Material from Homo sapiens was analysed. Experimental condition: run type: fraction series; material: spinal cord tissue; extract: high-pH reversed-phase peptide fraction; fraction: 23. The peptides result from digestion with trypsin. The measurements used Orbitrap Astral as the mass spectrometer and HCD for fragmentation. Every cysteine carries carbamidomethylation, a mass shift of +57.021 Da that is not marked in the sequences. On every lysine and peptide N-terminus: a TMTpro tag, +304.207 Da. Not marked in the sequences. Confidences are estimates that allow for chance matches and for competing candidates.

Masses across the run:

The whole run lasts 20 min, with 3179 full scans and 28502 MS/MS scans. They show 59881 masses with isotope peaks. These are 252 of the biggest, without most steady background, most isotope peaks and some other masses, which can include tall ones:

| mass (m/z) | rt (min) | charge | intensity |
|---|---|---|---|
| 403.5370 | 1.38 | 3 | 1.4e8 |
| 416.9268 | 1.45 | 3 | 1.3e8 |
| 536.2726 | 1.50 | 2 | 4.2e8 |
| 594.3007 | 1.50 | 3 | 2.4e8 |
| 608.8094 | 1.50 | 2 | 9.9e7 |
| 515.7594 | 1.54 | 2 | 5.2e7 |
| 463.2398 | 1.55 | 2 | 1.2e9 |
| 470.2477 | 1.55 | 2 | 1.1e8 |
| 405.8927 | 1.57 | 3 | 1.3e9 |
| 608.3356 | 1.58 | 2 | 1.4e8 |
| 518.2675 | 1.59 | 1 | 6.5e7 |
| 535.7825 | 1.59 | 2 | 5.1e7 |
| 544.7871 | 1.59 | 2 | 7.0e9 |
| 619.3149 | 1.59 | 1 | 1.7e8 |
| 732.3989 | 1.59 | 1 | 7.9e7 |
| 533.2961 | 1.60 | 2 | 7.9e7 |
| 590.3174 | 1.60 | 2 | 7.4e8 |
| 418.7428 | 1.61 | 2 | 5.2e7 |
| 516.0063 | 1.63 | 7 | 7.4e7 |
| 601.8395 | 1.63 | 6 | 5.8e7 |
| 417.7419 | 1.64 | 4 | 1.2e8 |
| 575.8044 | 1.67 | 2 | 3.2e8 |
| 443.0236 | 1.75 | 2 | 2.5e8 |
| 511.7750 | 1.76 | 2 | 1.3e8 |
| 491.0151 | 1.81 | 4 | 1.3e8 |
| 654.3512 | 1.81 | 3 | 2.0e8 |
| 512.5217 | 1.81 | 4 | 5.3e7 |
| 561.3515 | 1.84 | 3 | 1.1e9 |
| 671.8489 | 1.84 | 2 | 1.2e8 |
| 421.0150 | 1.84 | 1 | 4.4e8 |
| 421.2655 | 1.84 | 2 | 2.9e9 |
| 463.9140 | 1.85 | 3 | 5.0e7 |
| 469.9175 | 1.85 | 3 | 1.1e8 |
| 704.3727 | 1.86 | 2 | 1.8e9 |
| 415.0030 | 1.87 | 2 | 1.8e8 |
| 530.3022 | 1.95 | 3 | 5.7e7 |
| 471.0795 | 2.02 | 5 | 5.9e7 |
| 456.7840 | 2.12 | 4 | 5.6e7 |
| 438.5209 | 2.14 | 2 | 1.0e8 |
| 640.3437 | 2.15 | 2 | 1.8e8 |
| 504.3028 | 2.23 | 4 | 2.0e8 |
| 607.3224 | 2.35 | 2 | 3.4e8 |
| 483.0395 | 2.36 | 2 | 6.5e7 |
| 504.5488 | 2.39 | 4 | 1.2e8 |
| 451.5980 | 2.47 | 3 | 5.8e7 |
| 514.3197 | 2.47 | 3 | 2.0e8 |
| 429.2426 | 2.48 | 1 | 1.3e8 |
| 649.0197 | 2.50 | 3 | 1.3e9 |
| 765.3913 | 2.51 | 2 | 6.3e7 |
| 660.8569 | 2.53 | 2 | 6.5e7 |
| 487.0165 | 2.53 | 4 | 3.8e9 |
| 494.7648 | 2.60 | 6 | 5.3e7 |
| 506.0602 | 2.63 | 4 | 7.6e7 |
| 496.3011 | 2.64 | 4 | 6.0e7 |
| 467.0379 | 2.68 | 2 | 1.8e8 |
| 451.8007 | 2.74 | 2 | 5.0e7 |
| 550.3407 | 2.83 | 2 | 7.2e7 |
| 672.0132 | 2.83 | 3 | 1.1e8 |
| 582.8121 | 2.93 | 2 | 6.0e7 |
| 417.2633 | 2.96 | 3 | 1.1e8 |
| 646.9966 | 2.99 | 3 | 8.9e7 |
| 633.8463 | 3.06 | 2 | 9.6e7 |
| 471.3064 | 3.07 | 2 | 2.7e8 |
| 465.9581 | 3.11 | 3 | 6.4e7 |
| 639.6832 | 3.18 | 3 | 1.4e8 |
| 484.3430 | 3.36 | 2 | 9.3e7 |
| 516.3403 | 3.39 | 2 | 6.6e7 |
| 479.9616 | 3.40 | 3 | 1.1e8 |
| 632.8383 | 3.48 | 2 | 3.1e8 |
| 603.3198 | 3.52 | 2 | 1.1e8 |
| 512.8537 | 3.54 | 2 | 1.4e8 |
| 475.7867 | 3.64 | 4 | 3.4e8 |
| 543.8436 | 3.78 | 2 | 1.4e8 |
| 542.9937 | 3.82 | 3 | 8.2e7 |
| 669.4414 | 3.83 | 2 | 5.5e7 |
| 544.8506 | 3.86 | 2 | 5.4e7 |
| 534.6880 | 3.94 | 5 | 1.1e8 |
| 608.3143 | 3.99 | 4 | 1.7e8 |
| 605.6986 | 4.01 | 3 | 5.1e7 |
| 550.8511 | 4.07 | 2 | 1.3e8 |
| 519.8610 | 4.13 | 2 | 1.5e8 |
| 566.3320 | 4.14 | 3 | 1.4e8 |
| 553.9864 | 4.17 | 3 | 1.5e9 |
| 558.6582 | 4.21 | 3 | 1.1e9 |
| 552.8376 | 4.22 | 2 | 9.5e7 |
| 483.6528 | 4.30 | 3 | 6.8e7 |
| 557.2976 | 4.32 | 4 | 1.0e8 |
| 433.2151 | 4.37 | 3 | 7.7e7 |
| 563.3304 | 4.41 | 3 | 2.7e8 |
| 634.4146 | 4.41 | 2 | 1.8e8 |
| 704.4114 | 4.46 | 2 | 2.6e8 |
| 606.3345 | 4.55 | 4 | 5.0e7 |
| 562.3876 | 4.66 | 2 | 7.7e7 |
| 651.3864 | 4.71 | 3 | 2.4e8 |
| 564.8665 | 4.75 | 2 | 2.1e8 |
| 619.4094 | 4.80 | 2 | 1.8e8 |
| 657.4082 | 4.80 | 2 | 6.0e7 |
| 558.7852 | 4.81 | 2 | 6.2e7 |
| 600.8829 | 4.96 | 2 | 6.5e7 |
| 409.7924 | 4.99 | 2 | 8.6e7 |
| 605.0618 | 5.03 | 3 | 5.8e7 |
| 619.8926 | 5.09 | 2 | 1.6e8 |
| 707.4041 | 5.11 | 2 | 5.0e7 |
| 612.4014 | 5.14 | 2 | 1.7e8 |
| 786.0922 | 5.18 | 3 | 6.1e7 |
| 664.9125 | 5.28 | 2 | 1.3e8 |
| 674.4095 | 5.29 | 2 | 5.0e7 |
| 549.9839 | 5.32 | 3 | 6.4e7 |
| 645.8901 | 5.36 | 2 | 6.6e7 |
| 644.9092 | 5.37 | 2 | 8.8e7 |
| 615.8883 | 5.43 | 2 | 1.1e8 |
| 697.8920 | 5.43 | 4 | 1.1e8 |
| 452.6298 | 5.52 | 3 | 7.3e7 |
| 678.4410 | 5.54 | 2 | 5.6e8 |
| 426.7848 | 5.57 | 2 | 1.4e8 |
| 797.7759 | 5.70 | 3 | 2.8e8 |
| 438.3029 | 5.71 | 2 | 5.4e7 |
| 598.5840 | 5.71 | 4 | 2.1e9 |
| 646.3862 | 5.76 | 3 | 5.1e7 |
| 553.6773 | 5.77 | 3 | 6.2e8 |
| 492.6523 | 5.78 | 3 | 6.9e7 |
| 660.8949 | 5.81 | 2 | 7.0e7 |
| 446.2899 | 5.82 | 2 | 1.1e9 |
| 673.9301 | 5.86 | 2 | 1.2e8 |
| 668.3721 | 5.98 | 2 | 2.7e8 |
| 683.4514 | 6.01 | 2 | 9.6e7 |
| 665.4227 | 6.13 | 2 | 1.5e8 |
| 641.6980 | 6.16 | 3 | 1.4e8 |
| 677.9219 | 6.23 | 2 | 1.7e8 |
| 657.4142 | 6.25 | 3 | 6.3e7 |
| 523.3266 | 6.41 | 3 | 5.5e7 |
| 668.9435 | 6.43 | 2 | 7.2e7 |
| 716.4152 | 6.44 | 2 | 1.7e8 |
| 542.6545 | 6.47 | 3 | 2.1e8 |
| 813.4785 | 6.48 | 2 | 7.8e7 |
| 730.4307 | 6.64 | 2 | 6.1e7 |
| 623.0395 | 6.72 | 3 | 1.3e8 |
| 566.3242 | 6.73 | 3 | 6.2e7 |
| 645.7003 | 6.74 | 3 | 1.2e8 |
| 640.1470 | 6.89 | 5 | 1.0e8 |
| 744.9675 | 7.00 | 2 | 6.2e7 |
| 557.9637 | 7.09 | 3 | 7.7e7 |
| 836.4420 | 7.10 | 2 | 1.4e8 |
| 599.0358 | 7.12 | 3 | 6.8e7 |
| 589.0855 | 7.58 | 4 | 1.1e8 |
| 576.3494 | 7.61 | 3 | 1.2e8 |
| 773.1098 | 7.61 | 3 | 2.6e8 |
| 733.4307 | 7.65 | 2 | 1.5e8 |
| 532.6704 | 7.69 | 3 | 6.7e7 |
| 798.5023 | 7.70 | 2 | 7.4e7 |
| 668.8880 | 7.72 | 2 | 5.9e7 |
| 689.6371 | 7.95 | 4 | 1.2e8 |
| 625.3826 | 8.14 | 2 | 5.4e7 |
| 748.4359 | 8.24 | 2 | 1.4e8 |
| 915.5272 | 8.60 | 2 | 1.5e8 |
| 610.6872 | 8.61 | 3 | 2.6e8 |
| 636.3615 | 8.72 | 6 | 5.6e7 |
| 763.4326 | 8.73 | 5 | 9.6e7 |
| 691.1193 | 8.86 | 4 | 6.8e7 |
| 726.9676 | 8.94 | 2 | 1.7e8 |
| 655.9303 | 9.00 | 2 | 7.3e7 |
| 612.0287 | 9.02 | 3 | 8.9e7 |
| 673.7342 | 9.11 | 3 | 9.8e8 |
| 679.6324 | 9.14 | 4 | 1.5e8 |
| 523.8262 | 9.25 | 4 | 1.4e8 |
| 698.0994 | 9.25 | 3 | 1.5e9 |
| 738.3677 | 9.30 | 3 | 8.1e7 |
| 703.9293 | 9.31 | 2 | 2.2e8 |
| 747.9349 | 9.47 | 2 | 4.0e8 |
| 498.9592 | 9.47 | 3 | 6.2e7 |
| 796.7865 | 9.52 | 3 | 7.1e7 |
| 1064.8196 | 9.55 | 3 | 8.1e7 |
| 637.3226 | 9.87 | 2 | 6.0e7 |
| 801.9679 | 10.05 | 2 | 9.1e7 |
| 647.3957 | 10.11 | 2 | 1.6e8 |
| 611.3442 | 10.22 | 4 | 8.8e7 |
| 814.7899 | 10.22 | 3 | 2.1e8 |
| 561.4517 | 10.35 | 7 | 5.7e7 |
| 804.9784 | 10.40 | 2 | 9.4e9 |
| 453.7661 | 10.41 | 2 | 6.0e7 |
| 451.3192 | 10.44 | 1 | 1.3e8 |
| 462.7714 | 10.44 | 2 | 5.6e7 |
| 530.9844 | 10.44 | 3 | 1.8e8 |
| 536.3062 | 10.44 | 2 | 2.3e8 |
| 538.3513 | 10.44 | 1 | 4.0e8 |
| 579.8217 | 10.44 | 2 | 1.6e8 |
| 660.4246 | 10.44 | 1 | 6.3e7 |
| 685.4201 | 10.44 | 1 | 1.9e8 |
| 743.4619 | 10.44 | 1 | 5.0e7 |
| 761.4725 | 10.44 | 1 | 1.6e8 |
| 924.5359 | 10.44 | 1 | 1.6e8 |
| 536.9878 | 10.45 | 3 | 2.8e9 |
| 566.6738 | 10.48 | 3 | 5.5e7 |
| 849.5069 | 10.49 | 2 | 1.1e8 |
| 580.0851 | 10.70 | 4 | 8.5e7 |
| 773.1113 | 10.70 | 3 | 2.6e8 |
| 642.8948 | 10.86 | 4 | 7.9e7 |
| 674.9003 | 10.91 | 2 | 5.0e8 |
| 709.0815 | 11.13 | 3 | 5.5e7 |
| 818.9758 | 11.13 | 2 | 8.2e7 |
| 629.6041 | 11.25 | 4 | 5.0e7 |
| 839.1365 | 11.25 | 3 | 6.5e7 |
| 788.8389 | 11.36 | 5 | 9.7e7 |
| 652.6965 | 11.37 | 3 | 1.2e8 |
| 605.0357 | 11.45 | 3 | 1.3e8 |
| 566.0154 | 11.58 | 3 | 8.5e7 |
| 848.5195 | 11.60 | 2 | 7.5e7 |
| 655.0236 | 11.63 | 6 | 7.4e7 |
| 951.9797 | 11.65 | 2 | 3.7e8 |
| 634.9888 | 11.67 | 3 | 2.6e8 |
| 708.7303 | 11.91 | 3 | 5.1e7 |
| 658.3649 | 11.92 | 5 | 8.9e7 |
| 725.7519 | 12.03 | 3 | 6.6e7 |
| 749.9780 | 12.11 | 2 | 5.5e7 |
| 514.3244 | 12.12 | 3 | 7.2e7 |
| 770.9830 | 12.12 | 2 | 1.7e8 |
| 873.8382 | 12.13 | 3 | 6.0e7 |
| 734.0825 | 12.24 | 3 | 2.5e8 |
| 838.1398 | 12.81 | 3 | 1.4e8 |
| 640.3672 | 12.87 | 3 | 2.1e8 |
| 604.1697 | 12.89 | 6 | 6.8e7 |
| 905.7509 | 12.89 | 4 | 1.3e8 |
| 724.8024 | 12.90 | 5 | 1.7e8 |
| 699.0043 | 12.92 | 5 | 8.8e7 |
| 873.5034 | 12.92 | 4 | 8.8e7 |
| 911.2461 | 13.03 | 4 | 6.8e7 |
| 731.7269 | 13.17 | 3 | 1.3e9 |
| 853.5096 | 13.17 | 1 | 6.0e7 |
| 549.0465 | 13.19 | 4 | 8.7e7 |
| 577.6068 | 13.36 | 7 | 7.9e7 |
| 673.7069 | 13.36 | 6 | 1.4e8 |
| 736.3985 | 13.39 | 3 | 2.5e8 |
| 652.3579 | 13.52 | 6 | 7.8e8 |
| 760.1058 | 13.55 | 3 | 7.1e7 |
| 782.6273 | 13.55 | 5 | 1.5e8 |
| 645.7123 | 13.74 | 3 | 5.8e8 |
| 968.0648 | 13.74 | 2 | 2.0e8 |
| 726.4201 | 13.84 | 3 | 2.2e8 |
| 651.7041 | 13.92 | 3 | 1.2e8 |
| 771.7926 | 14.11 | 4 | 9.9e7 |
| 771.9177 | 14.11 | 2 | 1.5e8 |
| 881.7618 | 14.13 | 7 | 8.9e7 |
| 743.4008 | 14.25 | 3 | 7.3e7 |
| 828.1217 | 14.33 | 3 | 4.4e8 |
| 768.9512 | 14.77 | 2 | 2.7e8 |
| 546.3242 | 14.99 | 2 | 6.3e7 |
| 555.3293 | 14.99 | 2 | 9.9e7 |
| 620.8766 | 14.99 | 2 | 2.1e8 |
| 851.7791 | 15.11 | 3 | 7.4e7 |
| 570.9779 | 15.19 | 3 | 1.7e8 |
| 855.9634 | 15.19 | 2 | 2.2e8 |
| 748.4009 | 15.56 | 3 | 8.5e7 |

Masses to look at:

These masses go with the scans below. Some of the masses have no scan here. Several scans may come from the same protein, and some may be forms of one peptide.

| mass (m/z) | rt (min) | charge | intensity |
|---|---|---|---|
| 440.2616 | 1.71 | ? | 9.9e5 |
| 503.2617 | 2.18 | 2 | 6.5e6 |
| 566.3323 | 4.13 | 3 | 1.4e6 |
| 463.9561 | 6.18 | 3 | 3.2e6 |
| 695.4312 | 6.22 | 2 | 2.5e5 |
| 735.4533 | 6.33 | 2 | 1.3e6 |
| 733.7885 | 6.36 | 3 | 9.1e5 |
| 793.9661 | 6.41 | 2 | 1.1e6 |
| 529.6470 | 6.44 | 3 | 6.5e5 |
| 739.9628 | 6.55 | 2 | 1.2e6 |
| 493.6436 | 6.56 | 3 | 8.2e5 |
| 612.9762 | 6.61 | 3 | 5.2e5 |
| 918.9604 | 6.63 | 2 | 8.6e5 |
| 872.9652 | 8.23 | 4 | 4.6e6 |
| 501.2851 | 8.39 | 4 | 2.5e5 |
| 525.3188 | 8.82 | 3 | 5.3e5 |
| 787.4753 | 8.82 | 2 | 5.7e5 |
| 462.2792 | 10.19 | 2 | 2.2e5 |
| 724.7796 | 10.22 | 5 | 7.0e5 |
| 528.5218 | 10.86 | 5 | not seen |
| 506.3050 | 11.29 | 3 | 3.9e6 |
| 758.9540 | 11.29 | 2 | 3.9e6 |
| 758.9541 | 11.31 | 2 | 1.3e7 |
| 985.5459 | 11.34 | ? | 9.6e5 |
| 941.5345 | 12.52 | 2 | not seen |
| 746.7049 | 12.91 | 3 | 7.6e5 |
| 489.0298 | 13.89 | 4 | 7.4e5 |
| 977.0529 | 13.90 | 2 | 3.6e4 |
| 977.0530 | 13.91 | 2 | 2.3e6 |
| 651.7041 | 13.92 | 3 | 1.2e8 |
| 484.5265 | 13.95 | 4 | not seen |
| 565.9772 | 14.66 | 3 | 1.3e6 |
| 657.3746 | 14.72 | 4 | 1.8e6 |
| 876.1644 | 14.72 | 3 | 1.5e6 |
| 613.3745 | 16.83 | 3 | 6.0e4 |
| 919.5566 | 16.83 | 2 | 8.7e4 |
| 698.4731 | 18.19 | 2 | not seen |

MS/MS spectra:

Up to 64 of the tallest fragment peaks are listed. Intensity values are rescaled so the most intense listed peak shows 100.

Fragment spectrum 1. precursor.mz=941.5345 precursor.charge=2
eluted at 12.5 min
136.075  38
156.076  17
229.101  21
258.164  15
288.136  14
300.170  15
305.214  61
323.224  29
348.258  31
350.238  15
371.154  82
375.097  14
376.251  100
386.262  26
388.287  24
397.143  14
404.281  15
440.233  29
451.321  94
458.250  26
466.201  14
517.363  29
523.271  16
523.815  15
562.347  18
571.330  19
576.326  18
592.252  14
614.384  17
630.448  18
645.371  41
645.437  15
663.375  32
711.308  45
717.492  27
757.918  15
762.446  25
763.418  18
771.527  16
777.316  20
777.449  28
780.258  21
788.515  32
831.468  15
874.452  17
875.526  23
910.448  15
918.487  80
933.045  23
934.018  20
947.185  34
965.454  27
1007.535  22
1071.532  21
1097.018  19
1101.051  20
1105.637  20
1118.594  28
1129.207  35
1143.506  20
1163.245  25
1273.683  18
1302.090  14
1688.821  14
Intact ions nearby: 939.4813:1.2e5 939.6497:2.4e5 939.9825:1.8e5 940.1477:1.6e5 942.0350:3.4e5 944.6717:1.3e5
Hits:
  AWTVLTEYYK (prob. 99%)
From: Bifunctional 3'-phosphoadenosine 5'-phosphosulfate synthase 1 (PAPSS1, O43252)
Fragment assignments: 451.321: y1 | 614.384: y2 | 777.449: y3 | 1007.535: y5 | 376.251: b1 | 663.375: b3 | 762.446: b4 | 875.526: b5 | 1105.637: b7 | 645.371: b3-H2O | 348.258: a1 | 136.075: immonium Y | 305.214: intact tag

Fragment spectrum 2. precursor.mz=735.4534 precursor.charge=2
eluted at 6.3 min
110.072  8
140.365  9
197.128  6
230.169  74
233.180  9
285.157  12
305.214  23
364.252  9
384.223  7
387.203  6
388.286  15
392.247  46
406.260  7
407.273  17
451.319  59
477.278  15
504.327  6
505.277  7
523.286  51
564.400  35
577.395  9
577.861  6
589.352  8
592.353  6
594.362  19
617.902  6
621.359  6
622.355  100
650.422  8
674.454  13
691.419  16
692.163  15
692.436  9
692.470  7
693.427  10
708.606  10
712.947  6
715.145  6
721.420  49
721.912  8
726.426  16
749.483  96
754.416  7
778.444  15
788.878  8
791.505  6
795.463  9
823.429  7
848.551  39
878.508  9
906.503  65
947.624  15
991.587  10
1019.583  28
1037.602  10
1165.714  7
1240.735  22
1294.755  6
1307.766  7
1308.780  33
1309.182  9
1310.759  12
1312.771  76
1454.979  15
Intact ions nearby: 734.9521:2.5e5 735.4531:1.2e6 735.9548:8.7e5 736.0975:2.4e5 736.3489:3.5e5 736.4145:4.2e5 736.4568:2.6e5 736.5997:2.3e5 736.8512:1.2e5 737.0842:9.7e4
Hits:
  SMVVGQLK (prob. 99%)
From: Nuclear transport factor 2 (NUTF2, P61970)
Fragment assignments: 451.319: y1 | 564.400: y2 | 749.483: y4 | 848.551: y5 | 947.624: y6 | 392.247: b1 | 523.286: b2 | 622.355: b3 | 721.420: b4 | 778.444: b5 | 906.503: b6 | 1019.583: b7 | 674.454: y3-H2O | 505.277: b2-H2O | 364.252: a1 | 594.362: a3 | 693.427: a4 | 878.508: a6 | 991.587: a7 | 285.157: internal VGQ | 384.223: internal VVGQ | 387.203: internal MVVG | 305.214: intact tag

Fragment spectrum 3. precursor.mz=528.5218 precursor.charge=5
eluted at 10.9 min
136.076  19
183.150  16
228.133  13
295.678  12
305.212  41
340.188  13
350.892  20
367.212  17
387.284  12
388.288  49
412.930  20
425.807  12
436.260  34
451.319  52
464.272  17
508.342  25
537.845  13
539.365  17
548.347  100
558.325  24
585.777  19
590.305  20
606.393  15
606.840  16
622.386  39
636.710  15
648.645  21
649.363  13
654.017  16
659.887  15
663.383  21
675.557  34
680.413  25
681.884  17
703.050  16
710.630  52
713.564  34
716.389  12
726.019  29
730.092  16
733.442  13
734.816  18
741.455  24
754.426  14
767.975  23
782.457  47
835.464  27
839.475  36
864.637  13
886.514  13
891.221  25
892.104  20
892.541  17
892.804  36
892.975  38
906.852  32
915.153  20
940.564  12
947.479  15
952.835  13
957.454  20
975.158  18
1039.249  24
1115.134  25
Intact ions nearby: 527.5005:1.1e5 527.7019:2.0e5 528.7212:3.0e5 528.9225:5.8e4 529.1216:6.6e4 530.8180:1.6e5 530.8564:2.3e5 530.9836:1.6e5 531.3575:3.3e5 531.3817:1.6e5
Hits:
  MLNKPIEEIIVQNGK (prob. 99%)
From: Rab GDP dissociation inhibitor beta (GDI2, P50395)
Fragment assignments: 451.319: y1 | 508.342: y2 | 622.386: y3 | 436.260: b1 | 663.383: b3 | 548.347: b4++ | 782.457: b8++ | 367.212: y4-NH3++ | 340.188: internal PIE | 305.212: intact tag

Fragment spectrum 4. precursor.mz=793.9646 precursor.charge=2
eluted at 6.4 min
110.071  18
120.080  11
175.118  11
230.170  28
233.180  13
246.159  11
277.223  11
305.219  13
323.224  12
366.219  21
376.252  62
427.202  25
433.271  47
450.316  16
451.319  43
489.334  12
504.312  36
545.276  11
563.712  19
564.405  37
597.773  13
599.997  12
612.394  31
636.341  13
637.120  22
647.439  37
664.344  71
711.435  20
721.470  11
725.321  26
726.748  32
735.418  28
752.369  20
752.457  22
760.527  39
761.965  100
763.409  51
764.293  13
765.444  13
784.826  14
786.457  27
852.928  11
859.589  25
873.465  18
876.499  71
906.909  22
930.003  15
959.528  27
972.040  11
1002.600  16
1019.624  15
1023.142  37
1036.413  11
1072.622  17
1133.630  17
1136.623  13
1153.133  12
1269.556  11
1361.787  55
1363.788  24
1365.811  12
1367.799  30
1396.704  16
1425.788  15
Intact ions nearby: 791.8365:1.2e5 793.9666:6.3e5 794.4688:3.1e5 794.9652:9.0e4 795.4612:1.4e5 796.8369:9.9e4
Hits:
  QACVLM(+15.99)IK (prob. 99%)
From: Myosin-9 (MYH9, P35579)
Fragment assignments: 451.319: y1 | 564.405: y2 | 711.435: y3 | 433.271: b1 | 504.312: b2 | 664.344: b3 | 763.409: b4 | 876.499: b5 | 1136.623: b7 | 647.439: y3-CH4SO | 760.527: y4-CH4SO | 859.589: y5-CH4SO | 1019.624: y6-CH4SO | 959.528: b6-CH4SO | 1072.622: b7-CH4SO | 636.341: a3 | 735.418: a4 | 761.965: parent-CH4SO++

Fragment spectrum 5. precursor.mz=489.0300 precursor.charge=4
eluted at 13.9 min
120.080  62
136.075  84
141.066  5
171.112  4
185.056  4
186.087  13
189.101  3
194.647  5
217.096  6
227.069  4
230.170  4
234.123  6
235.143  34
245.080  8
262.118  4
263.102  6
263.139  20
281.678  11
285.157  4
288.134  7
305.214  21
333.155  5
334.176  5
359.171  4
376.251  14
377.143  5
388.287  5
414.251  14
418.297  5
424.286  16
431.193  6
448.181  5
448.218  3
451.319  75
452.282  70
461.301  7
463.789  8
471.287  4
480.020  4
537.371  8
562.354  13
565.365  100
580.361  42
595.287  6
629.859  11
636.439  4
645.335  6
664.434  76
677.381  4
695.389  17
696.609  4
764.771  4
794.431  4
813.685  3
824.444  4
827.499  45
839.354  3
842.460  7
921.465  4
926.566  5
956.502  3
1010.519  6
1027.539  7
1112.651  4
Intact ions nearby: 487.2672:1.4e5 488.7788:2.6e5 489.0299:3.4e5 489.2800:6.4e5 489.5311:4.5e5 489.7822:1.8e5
Hits:
  FLVYVANFDEK (prob. 99%)
From: Rab GDP dissociation inhibitor beta (GDI2, P50395)
Fragment assignments: 451.319: y1 | 580.361: y2 | 695.389: y3 | 842.460: y4 | 956.502: y5 | 1027.539: y6 | 645.335: y8++ | 452.282: b1 | 565.365: b2 | 664.434: b3 | 827.499: b4 | 926.566: b5 | 562.354: y2-H2O | 281.678: y2-H2O++ | 677.381: y3-H2O | 824.444: y4-H2O | 1010.519: y6-NH3 | 424.286: a1 | 537.371: a2 | 636.439: a3 | 171.112: internal VA | 186.087: internal AN | 234.123: internal NF-CO | 235.143: internal VY-CO | 262.118: internal NF | 263.102: internal FD | 263.139: internal VY | 285.157: internal VAN | 333.155: internal ANF | 334.176: internal YVA | 377.143: internal NFD | 448.181: internal ANFD | 448.218: internal YVAN | 120.080: immonium F | 136.075: immonium Y | 305.214: intact tag

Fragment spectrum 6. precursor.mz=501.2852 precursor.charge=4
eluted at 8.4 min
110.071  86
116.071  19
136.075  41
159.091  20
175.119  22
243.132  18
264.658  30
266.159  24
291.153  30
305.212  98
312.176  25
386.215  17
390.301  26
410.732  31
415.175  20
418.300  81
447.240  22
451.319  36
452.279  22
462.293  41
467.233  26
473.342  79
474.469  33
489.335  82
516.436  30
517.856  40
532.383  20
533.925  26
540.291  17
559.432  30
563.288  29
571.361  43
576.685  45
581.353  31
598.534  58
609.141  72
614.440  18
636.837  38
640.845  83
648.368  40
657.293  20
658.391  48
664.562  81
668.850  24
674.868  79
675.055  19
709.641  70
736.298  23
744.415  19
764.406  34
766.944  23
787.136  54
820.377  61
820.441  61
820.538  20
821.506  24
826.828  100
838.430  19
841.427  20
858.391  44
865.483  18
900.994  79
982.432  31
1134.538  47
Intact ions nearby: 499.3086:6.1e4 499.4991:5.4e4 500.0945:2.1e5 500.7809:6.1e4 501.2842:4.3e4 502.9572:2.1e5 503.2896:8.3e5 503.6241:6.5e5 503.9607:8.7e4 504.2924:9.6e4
Hits:
  LALEYLHNYGIVHR (prob. 70%)
From: Microtubule-associated serine/threonine-protein kinase 1 (MAST1, Q9Y2H9) (or a close relative), if the peptide is right
Fragment assignments: 175.119: y1 | 312.176: y2 | 581.353: y5 | 744.415: y6 | 418.300: b1 | 489.335: b2 | 841.427: y7-NH3 | 390.301: a1 | 110.071: immonium H | 136.075: immonium Y | 305.212: intact tag

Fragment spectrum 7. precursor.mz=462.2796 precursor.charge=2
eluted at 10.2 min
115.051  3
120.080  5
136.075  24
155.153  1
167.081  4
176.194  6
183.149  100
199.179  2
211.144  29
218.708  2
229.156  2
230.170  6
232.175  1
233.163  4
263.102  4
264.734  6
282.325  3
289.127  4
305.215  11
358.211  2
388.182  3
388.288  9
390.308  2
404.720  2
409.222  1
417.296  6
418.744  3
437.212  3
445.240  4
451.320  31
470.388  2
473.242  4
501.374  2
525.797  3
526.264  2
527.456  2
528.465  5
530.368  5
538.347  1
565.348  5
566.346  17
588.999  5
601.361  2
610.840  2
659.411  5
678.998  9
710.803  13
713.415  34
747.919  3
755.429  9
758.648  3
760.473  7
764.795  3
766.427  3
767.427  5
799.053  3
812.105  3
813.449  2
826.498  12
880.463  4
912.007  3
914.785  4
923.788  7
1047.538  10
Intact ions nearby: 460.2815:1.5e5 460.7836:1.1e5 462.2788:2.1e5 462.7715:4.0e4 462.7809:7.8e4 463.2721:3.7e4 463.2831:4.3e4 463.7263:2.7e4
Hits: no reliable match

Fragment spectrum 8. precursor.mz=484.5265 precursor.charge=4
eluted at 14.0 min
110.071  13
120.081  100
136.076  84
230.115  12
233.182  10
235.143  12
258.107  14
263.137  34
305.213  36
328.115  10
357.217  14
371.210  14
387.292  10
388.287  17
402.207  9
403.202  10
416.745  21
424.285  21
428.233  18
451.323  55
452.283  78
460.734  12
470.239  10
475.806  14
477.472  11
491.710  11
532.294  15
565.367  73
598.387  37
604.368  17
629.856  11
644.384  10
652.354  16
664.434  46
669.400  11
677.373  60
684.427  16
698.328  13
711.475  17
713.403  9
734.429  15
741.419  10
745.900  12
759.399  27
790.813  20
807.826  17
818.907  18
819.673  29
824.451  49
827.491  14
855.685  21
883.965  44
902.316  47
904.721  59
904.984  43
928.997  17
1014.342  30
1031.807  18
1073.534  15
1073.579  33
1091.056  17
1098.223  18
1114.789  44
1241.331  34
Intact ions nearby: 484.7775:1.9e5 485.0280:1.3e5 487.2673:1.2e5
Hits:
  FLVYVANFD(-18.01)EK (prob. 45%)
  FLVYVANFDE(-18.01)K (prob. 45%)
The site of the modification is ambiguous.
From: Rab GDP dissociation inhibitor beta (GDI2, P50395)
Fragment assignments, taking the likeliest candidate: 451.323: y1 | 677.373: y3 | 824.451: y4 | 452.283: b1 | 565.367: b2 | 664.434: b3 | 827.491: b4 | 424.285: a1 | 120.081: immonium F | 136.076: immonium Y | 305.213: intact tag

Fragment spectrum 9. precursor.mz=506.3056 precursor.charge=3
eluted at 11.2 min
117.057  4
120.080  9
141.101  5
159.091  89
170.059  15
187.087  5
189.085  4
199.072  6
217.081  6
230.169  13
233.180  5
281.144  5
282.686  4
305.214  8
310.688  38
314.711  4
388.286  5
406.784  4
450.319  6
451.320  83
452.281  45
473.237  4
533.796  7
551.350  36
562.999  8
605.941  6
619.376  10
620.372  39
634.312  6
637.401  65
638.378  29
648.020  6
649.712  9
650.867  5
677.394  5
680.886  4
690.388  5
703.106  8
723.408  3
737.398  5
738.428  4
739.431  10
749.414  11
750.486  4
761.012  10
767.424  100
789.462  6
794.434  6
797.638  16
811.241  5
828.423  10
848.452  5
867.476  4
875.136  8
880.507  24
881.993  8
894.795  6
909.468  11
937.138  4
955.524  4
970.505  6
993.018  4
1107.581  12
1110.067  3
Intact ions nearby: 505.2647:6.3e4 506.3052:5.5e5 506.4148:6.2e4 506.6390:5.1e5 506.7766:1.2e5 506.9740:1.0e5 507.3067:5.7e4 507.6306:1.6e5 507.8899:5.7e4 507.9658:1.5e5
Hits:
  FVSELWK (prob. 98%)
From: Myosin-9 (MYH9, P35579)
Fragment assignments: 451.320: y1 | 637.401: y2 | 750.486: y3 | 452.281: b1 | 551.350: b2 | 638.378: b3 | 767.424: b4 | 880.507: b5 | 310.688: y2-NH3++ | 620.372: b3-H2O | 749.414: b4-H2O | 739.431: a4 | 189.085: internal SE-CO | 199.072: internal SE-H2O | 217.081: internal SE | 120.080: immonium F | 159.091: immonium W | 305.214: intact tag

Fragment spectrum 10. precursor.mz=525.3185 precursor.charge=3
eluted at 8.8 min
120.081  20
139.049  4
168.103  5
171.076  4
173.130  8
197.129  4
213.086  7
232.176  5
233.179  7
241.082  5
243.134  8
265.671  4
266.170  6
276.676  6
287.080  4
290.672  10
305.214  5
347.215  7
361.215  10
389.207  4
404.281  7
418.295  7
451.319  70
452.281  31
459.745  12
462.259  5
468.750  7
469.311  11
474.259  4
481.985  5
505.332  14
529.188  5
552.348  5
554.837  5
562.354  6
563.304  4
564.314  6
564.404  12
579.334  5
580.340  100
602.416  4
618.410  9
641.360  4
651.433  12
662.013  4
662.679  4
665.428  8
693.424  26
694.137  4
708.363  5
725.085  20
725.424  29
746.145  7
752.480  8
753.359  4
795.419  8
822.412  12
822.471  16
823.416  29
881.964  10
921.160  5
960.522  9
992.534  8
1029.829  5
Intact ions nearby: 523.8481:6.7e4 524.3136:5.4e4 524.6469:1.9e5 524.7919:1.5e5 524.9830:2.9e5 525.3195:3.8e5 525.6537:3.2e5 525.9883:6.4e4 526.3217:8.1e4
Hits:
  FQLETSLK (prob. 99%)
From: Aldo-keto reductase family 7 member A3 (AKR7A3, O95154)
Fragment assignments: 451.319: y1 | 564.404: y2 | 651.433: y3 | 752.480: y4 | 452.281: b1 | 580.340: b2 | 693.424: b3 | 822.471: b4 | 992.534: b6-H2O | 552.348: a2 | 665.428: a3 | 243.134: internal LE | 120.081: immonium F | 305.214: intact tag

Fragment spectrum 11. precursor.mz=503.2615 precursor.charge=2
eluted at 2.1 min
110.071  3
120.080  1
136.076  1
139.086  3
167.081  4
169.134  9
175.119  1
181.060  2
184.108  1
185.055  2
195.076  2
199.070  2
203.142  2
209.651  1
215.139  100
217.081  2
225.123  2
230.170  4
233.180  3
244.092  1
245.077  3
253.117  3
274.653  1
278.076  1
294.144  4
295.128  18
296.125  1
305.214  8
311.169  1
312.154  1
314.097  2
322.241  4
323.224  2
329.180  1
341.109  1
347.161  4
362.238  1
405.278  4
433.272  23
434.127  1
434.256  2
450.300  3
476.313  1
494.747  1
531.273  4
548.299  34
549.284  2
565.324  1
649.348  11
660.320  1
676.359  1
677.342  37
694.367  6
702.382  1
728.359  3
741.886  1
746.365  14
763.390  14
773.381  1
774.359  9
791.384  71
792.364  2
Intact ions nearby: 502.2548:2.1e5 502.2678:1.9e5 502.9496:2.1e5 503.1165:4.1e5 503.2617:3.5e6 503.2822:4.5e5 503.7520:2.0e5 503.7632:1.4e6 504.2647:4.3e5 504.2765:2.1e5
Hits:
  EGGQDVP (prob. 80%)
From: F-box-like/WD repeat-containing protein TBL1XR1 (TBL1XR1, Q9BZK7), if the peptide is right
Fragment assignments: 215.139: y2 | 434.256: b1 | 548.299: b3 | 676.359: b4 | 791.384: b5 | 312.154: y3-H2O | 773.381: b5-H2O | 774.359: b5-NH3 | 763.390: a5 | 494.747: parent-NH3++ | 244.092: internal QD | 305.214: intact tag

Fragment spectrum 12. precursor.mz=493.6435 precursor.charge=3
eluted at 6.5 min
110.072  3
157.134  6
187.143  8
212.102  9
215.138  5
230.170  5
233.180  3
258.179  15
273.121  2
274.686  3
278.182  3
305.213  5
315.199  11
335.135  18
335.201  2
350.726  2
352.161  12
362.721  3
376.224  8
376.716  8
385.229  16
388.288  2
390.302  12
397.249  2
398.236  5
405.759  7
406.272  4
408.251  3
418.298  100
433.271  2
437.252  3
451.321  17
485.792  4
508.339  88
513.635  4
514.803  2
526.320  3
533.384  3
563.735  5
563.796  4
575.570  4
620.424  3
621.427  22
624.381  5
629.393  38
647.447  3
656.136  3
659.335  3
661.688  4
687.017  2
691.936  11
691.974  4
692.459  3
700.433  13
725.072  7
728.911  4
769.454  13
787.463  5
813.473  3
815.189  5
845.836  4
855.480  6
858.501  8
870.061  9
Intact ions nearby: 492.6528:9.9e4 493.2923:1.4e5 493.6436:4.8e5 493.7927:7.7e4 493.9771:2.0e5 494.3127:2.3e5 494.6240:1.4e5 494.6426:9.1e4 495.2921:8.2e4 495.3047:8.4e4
Hits:
  LPNASALGK (prob. 99%)
From: Fucose-1-phosphate guanylyltransferase (FPGT, O14772)
Fragment assignments: 451.321: y1 | 508.339: y2 | 621.427: y3 | 692.459: y4 | 418.298: b1 | 629.393: b3 | 700.433: b4 | 787.463: b5 | 858.501: b6 | 769.454: b5-H2O | 390.302: a1 | 212.102: internal PN | 273.121: internal NAS | 305.213: intact tag

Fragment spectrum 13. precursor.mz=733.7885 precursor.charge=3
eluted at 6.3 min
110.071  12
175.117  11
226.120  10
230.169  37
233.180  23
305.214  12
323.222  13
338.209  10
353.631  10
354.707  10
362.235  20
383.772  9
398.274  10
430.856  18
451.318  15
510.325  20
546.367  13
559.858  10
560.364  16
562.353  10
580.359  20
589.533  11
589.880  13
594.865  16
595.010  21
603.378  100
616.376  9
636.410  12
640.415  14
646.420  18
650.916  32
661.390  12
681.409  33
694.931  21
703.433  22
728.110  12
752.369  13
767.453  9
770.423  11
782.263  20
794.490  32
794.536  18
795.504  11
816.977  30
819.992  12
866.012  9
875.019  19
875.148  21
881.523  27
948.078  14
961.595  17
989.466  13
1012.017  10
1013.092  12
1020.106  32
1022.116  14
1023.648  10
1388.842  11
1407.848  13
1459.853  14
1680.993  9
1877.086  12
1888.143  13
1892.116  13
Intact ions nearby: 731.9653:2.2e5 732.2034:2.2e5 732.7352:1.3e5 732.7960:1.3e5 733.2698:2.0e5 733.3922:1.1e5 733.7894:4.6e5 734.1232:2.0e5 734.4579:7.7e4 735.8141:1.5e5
Hits:
  GKPQVSISITEK (prob. 99%)
From: AP-5 complex subunit mu-1 (AP5M1, Q9H0R1)
Fragment assignments: 451.318: y1 | 580.359: y2 | 681.409: y3 | 794.490: y4 | 881.523: y5 | 362.235: b1 | 794.536: b2 | 510.325: b4++ | 559.858: b5++ | 603.378: b6++ | 703.433: b8++ | 875.019: b11++ | 562.353: y2-H2O | 594.865: b6-NH3++ | 650.916: b7-H2O++ | 1388.842: b8-NH3 | 866.012: b11-H2O++ | 728.110: parent-NH3+++ | 305.214: intact tag

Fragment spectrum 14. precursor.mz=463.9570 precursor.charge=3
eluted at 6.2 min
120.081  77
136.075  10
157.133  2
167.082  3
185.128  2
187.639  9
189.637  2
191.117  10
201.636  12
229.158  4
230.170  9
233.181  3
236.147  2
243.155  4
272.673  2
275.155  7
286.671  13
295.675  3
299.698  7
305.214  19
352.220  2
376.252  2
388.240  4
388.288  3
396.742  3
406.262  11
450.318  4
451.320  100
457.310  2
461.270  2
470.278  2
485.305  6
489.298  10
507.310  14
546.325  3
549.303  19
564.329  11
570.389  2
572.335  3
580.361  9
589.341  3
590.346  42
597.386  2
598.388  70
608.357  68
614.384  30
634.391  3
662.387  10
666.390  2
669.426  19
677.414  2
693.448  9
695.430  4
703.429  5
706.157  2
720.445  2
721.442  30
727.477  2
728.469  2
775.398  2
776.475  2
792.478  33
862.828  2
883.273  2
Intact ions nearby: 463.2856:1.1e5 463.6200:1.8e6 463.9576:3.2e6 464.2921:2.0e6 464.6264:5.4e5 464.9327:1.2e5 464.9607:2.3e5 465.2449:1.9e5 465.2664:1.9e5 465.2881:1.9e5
Hits:
  TTTLAFK (prob. 99%)
From: Proteasome subunit beta type-8 (PSMB8, P28062) (or a close relative)
Fragment assignments: 451.320: y1 | 598.388: y2 | 299.698: y2++ | 669.426: y3 | 406.262: b1 | 507.310: b2 | 608.357: b3 | 721.442: b4 | 792.478: b5 | 489.298: b2-H2O | 590.346: b3-H2O | 703.429: b4-H2O | 580.361: a3 | 693.448: a4 | 695.430: parent++ | 157.133: internal LA-CO | 185.128: internal LA | 120.081: immonium F | 305.214: intact tag

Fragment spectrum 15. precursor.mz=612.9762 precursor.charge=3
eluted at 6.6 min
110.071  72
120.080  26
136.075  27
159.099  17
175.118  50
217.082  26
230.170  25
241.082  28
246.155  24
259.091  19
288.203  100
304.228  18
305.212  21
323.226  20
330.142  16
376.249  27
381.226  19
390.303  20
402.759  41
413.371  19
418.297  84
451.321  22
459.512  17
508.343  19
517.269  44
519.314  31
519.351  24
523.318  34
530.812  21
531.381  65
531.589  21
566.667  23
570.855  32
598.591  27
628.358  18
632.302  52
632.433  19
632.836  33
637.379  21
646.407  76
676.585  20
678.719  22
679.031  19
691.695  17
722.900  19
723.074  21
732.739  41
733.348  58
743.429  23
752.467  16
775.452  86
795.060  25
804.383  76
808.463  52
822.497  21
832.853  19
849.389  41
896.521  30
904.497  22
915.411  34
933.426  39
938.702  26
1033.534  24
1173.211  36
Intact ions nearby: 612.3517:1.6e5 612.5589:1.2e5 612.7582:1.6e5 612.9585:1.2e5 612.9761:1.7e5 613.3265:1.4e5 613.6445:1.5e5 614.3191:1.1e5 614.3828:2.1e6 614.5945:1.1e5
Hits:
  LLDEEEATDNDLR (prob. 99%)
From: Programmed cell death 6-interacting protein (PDCD6IP, Q8WUM4)
Fragment assignments: 175.118: y1 | 288.203: y2 | 517.269: y4 | 632.302: y5 | 733.348: y6 | 804.383: y7 | 933.426: y8 | 418.297: b1 | 531.381: b2 | 646.407: b3 | 775.452: b4 | 904.497: b5 | 1033.534: b6 | 915.411: y8-H2O | 390.303: a1 | 305.212: intact tag

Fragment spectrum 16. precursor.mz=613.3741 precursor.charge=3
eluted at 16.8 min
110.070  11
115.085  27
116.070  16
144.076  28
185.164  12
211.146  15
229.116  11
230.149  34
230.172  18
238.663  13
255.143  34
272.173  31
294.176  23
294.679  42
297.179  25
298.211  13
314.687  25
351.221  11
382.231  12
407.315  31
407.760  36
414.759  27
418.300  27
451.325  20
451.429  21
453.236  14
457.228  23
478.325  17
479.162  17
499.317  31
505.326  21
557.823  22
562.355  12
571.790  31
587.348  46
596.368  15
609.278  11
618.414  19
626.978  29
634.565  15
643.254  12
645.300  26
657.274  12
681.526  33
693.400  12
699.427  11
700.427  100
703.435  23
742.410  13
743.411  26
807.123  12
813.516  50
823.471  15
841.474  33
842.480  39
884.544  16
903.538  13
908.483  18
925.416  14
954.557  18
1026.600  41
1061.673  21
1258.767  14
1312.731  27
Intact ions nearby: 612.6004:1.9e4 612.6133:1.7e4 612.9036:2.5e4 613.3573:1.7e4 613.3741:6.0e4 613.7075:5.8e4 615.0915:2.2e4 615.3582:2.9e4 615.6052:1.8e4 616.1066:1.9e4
Hits:
  GPQLLALVEEVLPR (prob. 99%)
From: Podocalyxin-like protein 2 (PODXL2, Q9NZ53)
Fragment assignments: 272.173: y2 | 742.410: y6 | 841.474: y7 | 954.557: y8 | 587.348: b3 | 700.427: b4 | 813.516: b5 | 884.544: b6 | 255.143: y2-NH3 | 823.471: y7-H2O | 298.211: internal LLA | 457.228: internal VEEV

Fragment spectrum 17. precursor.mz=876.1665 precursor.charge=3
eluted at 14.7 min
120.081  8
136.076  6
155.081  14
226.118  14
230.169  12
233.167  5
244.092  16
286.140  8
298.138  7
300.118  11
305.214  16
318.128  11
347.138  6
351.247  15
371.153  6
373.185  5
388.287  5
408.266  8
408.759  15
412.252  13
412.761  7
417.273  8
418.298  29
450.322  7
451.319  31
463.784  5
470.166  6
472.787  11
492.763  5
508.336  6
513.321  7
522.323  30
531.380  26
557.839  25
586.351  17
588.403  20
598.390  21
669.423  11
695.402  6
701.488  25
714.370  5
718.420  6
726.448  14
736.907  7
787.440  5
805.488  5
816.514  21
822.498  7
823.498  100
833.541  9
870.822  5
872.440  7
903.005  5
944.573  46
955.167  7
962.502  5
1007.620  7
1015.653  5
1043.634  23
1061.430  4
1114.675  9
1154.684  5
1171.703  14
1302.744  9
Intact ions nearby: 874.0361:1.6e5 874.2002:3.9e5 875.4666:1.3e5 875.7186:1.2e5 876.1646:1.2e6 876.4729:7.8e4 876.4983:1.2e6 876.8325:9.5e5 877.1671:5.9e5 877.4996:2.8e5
Hits:
  IIGLDQVAGMSETALPGAFK (prob. 99%)
From: Myosin-9 (MYH9, P35579)
Fragment assignments: 451.319: y1 | 598.390: y2 | 669.423: y3 | 726.448: y4 | 823.498: y5 | 412.252: y5++ | 1007.620: y7 | 418.298: b1 | 531.380: b2 | 588.403: b3 | 701.488: b4 | 816.514: b5 | 944.573: b6 | 1043.634: b7 | 1114.675: b8 | 1171.703: b9 | 1302.744: b10 | 1154.684: b9-NH3 | 155.081: internal PG | 226.118: internal PGA | 244.092: internal DQ | 286.140: internal GLD | 300.118: internal SET-H2O | 318.128: internal SET | 347.138: internal AGMS | 373.185: internal PGAF | 120.081: immonium F | 305.214: intact tag

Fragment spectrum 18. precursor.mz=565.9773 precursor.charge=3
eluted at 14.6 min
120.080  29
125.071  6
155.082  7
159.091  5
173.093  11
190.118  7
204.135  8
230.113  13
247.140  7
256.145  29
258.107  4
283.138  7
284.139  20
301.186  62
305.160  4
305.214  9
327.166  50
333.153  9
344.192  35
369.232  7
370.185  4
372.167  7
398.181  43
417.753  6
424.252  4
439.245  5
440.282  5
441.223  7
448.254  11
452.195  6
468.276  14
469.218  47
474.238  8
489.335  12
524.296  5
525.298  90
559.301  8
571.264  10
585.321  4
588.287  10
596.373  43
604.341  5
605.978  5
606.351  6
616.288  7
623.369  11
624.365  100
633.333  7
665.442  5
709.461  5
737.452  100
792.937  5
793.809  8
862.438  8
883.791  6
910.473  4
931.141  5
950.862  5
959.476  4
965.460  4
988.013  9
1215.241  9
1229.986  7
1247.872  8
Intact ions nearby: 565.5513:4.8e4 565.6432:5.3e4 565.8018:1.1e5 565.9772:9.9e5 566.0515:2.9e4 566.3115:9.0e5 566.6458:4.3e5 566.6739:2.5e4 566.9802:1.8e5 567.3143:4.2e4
Hits: unassigned

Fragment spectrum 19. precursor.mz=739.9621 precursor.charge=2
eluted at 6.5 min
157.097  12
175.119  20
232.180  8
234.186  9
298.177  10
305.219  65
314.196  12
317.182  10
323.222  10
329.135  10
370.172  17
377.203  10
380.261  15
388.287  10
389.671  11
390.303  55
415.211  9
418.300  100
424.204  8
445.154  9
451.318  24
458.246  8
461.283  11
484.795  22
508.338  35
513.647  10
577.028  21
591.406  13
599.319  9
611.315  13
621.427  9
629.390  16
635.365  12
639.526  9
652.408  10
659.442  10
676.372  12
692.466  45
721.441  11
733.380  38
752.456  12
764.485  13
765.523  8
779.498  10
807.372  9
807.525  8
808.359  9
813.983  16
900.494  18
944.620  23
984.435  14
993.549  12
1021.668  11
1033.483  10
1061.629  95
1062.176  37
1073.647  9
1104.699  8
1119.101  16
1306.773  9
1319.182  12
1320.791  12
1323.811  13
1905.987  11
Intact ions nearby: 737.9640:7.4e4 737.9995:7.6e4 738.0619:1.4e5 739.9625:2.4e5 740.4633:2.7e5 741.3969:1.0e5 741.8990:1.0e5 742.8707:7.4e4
Same neutral mass as scan 12, in a different charge state and at about the same time. Shared peaks include that scan's b1, b3, y1, y2, y3 and y4.
Hits:
  LPNASALGK (prob. 99%)
From: Fucose-1-phosphate guanylyltransferase (FPGT, O14772)
Fragment assignments: 451.318: y1 | 508.338: y2 | 621.427: y3 | 692.466: y4 | 779.498: y5 | 1061.629: y8 | 418.300: b1 | 629.390: b3 | 390.303: a1 | 370.172: internal PNAS

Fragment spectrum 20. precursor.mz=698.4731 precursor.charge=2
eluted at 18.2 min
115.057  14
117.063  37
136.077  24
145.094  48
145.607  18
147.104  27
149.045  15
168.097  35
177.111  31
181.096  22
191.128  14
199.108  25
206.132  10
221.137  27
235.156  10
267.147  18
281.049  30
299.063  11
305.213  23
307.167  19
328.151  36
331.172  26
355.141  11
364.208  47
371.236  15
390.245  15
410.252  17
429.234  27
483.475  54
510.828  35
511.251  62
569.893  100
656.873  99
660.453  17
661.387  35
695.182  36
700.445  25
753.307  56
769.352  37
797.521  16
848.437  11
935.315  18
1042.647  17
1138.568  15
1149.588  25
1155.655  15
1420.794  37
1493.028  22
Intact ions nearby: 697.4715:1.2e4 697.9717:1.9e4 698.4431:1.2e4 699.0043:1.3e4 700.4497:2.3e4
Hits: no peptide assigned

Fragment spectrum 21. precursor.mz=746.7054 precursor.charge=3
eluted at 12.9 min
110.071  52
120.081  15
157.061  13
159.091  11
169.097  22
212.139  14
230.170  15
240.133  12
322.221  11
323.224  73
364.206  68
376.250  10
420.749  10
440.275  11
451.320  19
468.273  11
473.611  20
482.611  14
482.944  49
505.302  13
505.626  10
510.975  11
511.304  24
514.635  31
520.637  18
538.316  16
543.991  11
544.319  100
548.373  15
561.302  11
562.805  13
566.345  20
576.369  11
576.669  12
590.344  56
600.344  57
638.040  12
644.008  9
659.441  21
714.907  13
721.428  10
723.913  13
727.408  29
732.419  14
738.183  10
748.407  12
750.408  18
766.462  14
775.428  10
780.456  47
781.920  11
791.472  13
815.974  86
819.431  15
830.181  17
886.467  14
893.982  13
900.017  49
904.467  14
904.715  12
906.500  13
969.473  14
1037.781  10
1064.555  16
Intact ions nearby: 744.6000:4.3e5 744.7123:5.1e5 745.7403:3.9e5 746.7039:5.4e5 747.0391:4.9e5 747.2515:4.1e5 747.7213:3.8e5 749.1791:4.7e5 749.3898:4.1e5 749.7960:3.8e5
Hits:
  GMGLSMGSMICGWDK (prob. 90%)
From: Proteasome subunit beta type-8 (PSMB8, P28062)
Fragment assignments: 451.320: y1 | 566.345: y2 | 969.473: y5 | 750.408: b5 | 1064.555: y6-H2O | 159.091: immonium W

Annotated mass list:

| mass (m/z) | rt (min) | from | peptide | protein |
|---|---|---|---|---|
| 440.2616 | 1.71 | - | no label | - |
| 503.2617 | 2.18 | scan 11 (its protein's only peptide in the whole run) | EGGQDVP (uncertain) | TBL1XR1, if the peptide is right (rests on one peptide) |
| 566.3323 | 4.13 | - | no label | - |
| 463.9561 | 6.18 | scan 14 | TTTLAFK | PSMB8 (or a close relative) |
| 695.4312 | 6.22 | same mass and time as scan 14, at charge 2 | TTTLAFK | PSMB8 (or a close relative) |
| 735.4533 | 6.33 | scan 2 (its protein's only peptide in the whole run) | SMVVGQLK | NUTF2 (rests on one peptide) |
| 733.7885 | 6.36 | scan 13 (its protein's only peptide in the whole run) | GKPQVSISITEK | AP5M1 (rests on one peptide) |
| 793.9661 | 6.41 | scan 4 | QACVLM(+15.99)IK | MYH9 |
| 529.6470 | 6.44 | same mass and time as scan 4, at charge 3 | QACVLM(+15.99)IK | MYH9 |
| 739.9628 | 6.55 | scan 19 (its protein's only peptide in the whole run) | LPNASALGK | FPGT (rests on one peptide) |
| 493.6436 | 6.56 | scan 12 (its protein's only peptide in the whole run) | LPNASALGK | FPGT (rests on one peptide) |
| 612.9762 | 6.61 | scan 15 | LLDEEEATDNDLR | PDCD6IP |
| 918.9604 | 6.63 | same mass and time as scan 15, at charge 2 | LLDEEEATDNDLR | PDCD6IP |
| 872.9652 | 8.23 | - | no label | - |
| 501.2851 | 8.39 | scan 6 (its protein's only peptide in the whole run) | LALEYLHNYGIVHR (uncertain) | MAST1 (or a close relative), if the peptide is right (rests on one peptide) |
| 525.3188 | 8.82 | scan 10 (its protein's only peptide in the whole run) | FQLETSLK | AKR7A3 (rests on one peptide) |
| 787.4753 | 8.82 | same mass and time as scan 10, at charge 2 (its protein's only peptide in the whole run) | FQLETSLK | AKR7A3 (rests on one peptide) |
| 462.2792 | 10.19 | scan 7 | no label | - |
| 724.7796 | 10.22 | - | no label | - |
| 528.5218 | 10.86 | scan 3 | MLNKPIEEIIVQNGK | GDI2 |
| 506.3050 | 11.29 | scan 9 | FVSELWK | MYH9 |
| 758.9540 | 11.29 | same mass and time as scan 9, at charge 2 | FVSELWK | MYH9 |
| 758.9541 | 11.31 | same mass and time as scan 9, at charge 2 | FVSELWK | MYH9 |
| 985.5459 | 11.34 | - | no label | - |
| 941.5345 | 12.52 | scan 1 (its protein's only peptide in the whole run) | AWTVLTEYYK | PAPSS1 (rests on one peptide) |
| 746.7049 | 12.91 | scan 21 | GMGLSMGSMICGWDK | PSMB8 |
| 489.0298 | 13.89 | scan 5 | FLVYVANFDEK | GDI2 |
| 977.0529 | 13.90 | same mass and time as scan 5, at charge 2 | FLVYVANFDEK | GDI2 |
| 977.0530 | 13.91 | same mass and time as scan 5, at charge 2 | FLVYVANFDEK | GDI2 |
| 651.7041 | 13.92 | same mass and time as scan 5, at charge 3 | FLVYVANFDEK | GDI2 |
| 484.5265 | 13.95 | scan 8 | FLVYVANFD(-18.01)EK (site uncertain) | GDI2 |
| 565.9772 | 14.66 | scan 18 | no label | - |
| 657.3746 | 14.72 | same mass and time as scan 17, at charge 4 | IIGLDQVAGMSETALPGAFK | MYH9 |
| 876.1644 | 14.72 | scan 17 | IIGLDQVAGMSETALPGAFK | MYH9 |
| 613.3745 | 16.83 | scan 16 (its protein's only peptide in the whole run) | GPQLLALVEEVLPR | PODXL2 (rests on one peptide) |
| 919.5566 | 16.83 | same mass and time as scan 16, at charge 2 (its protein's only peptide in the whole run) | GPQLLALVEEVLPR | PODXL2 (rests on one peptide) |
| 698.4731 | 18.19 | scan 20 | no label | - |

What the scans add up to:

- Scans 3, 5 and 8: 2 peptides of Rab GDP dissociation inhibitor beta (GDI2, P50395). These scans cover residues 143-153 and 250-264 of its 445 residues.
- Scans 4, 9 and 17: 3 peptides of Myosin-9 (MYH9, P35579). These scans cover residues 607-613, 618-637 and 738-745 of its 1960 residues.
- Scans 14 and 21: 2 peptides of Proteasome subunit beta type-8 (PSMB8, P28062). These scans cover residues 73-79 and 164-178 of its 276 residues. 1 of the peptides could also come from a close relative.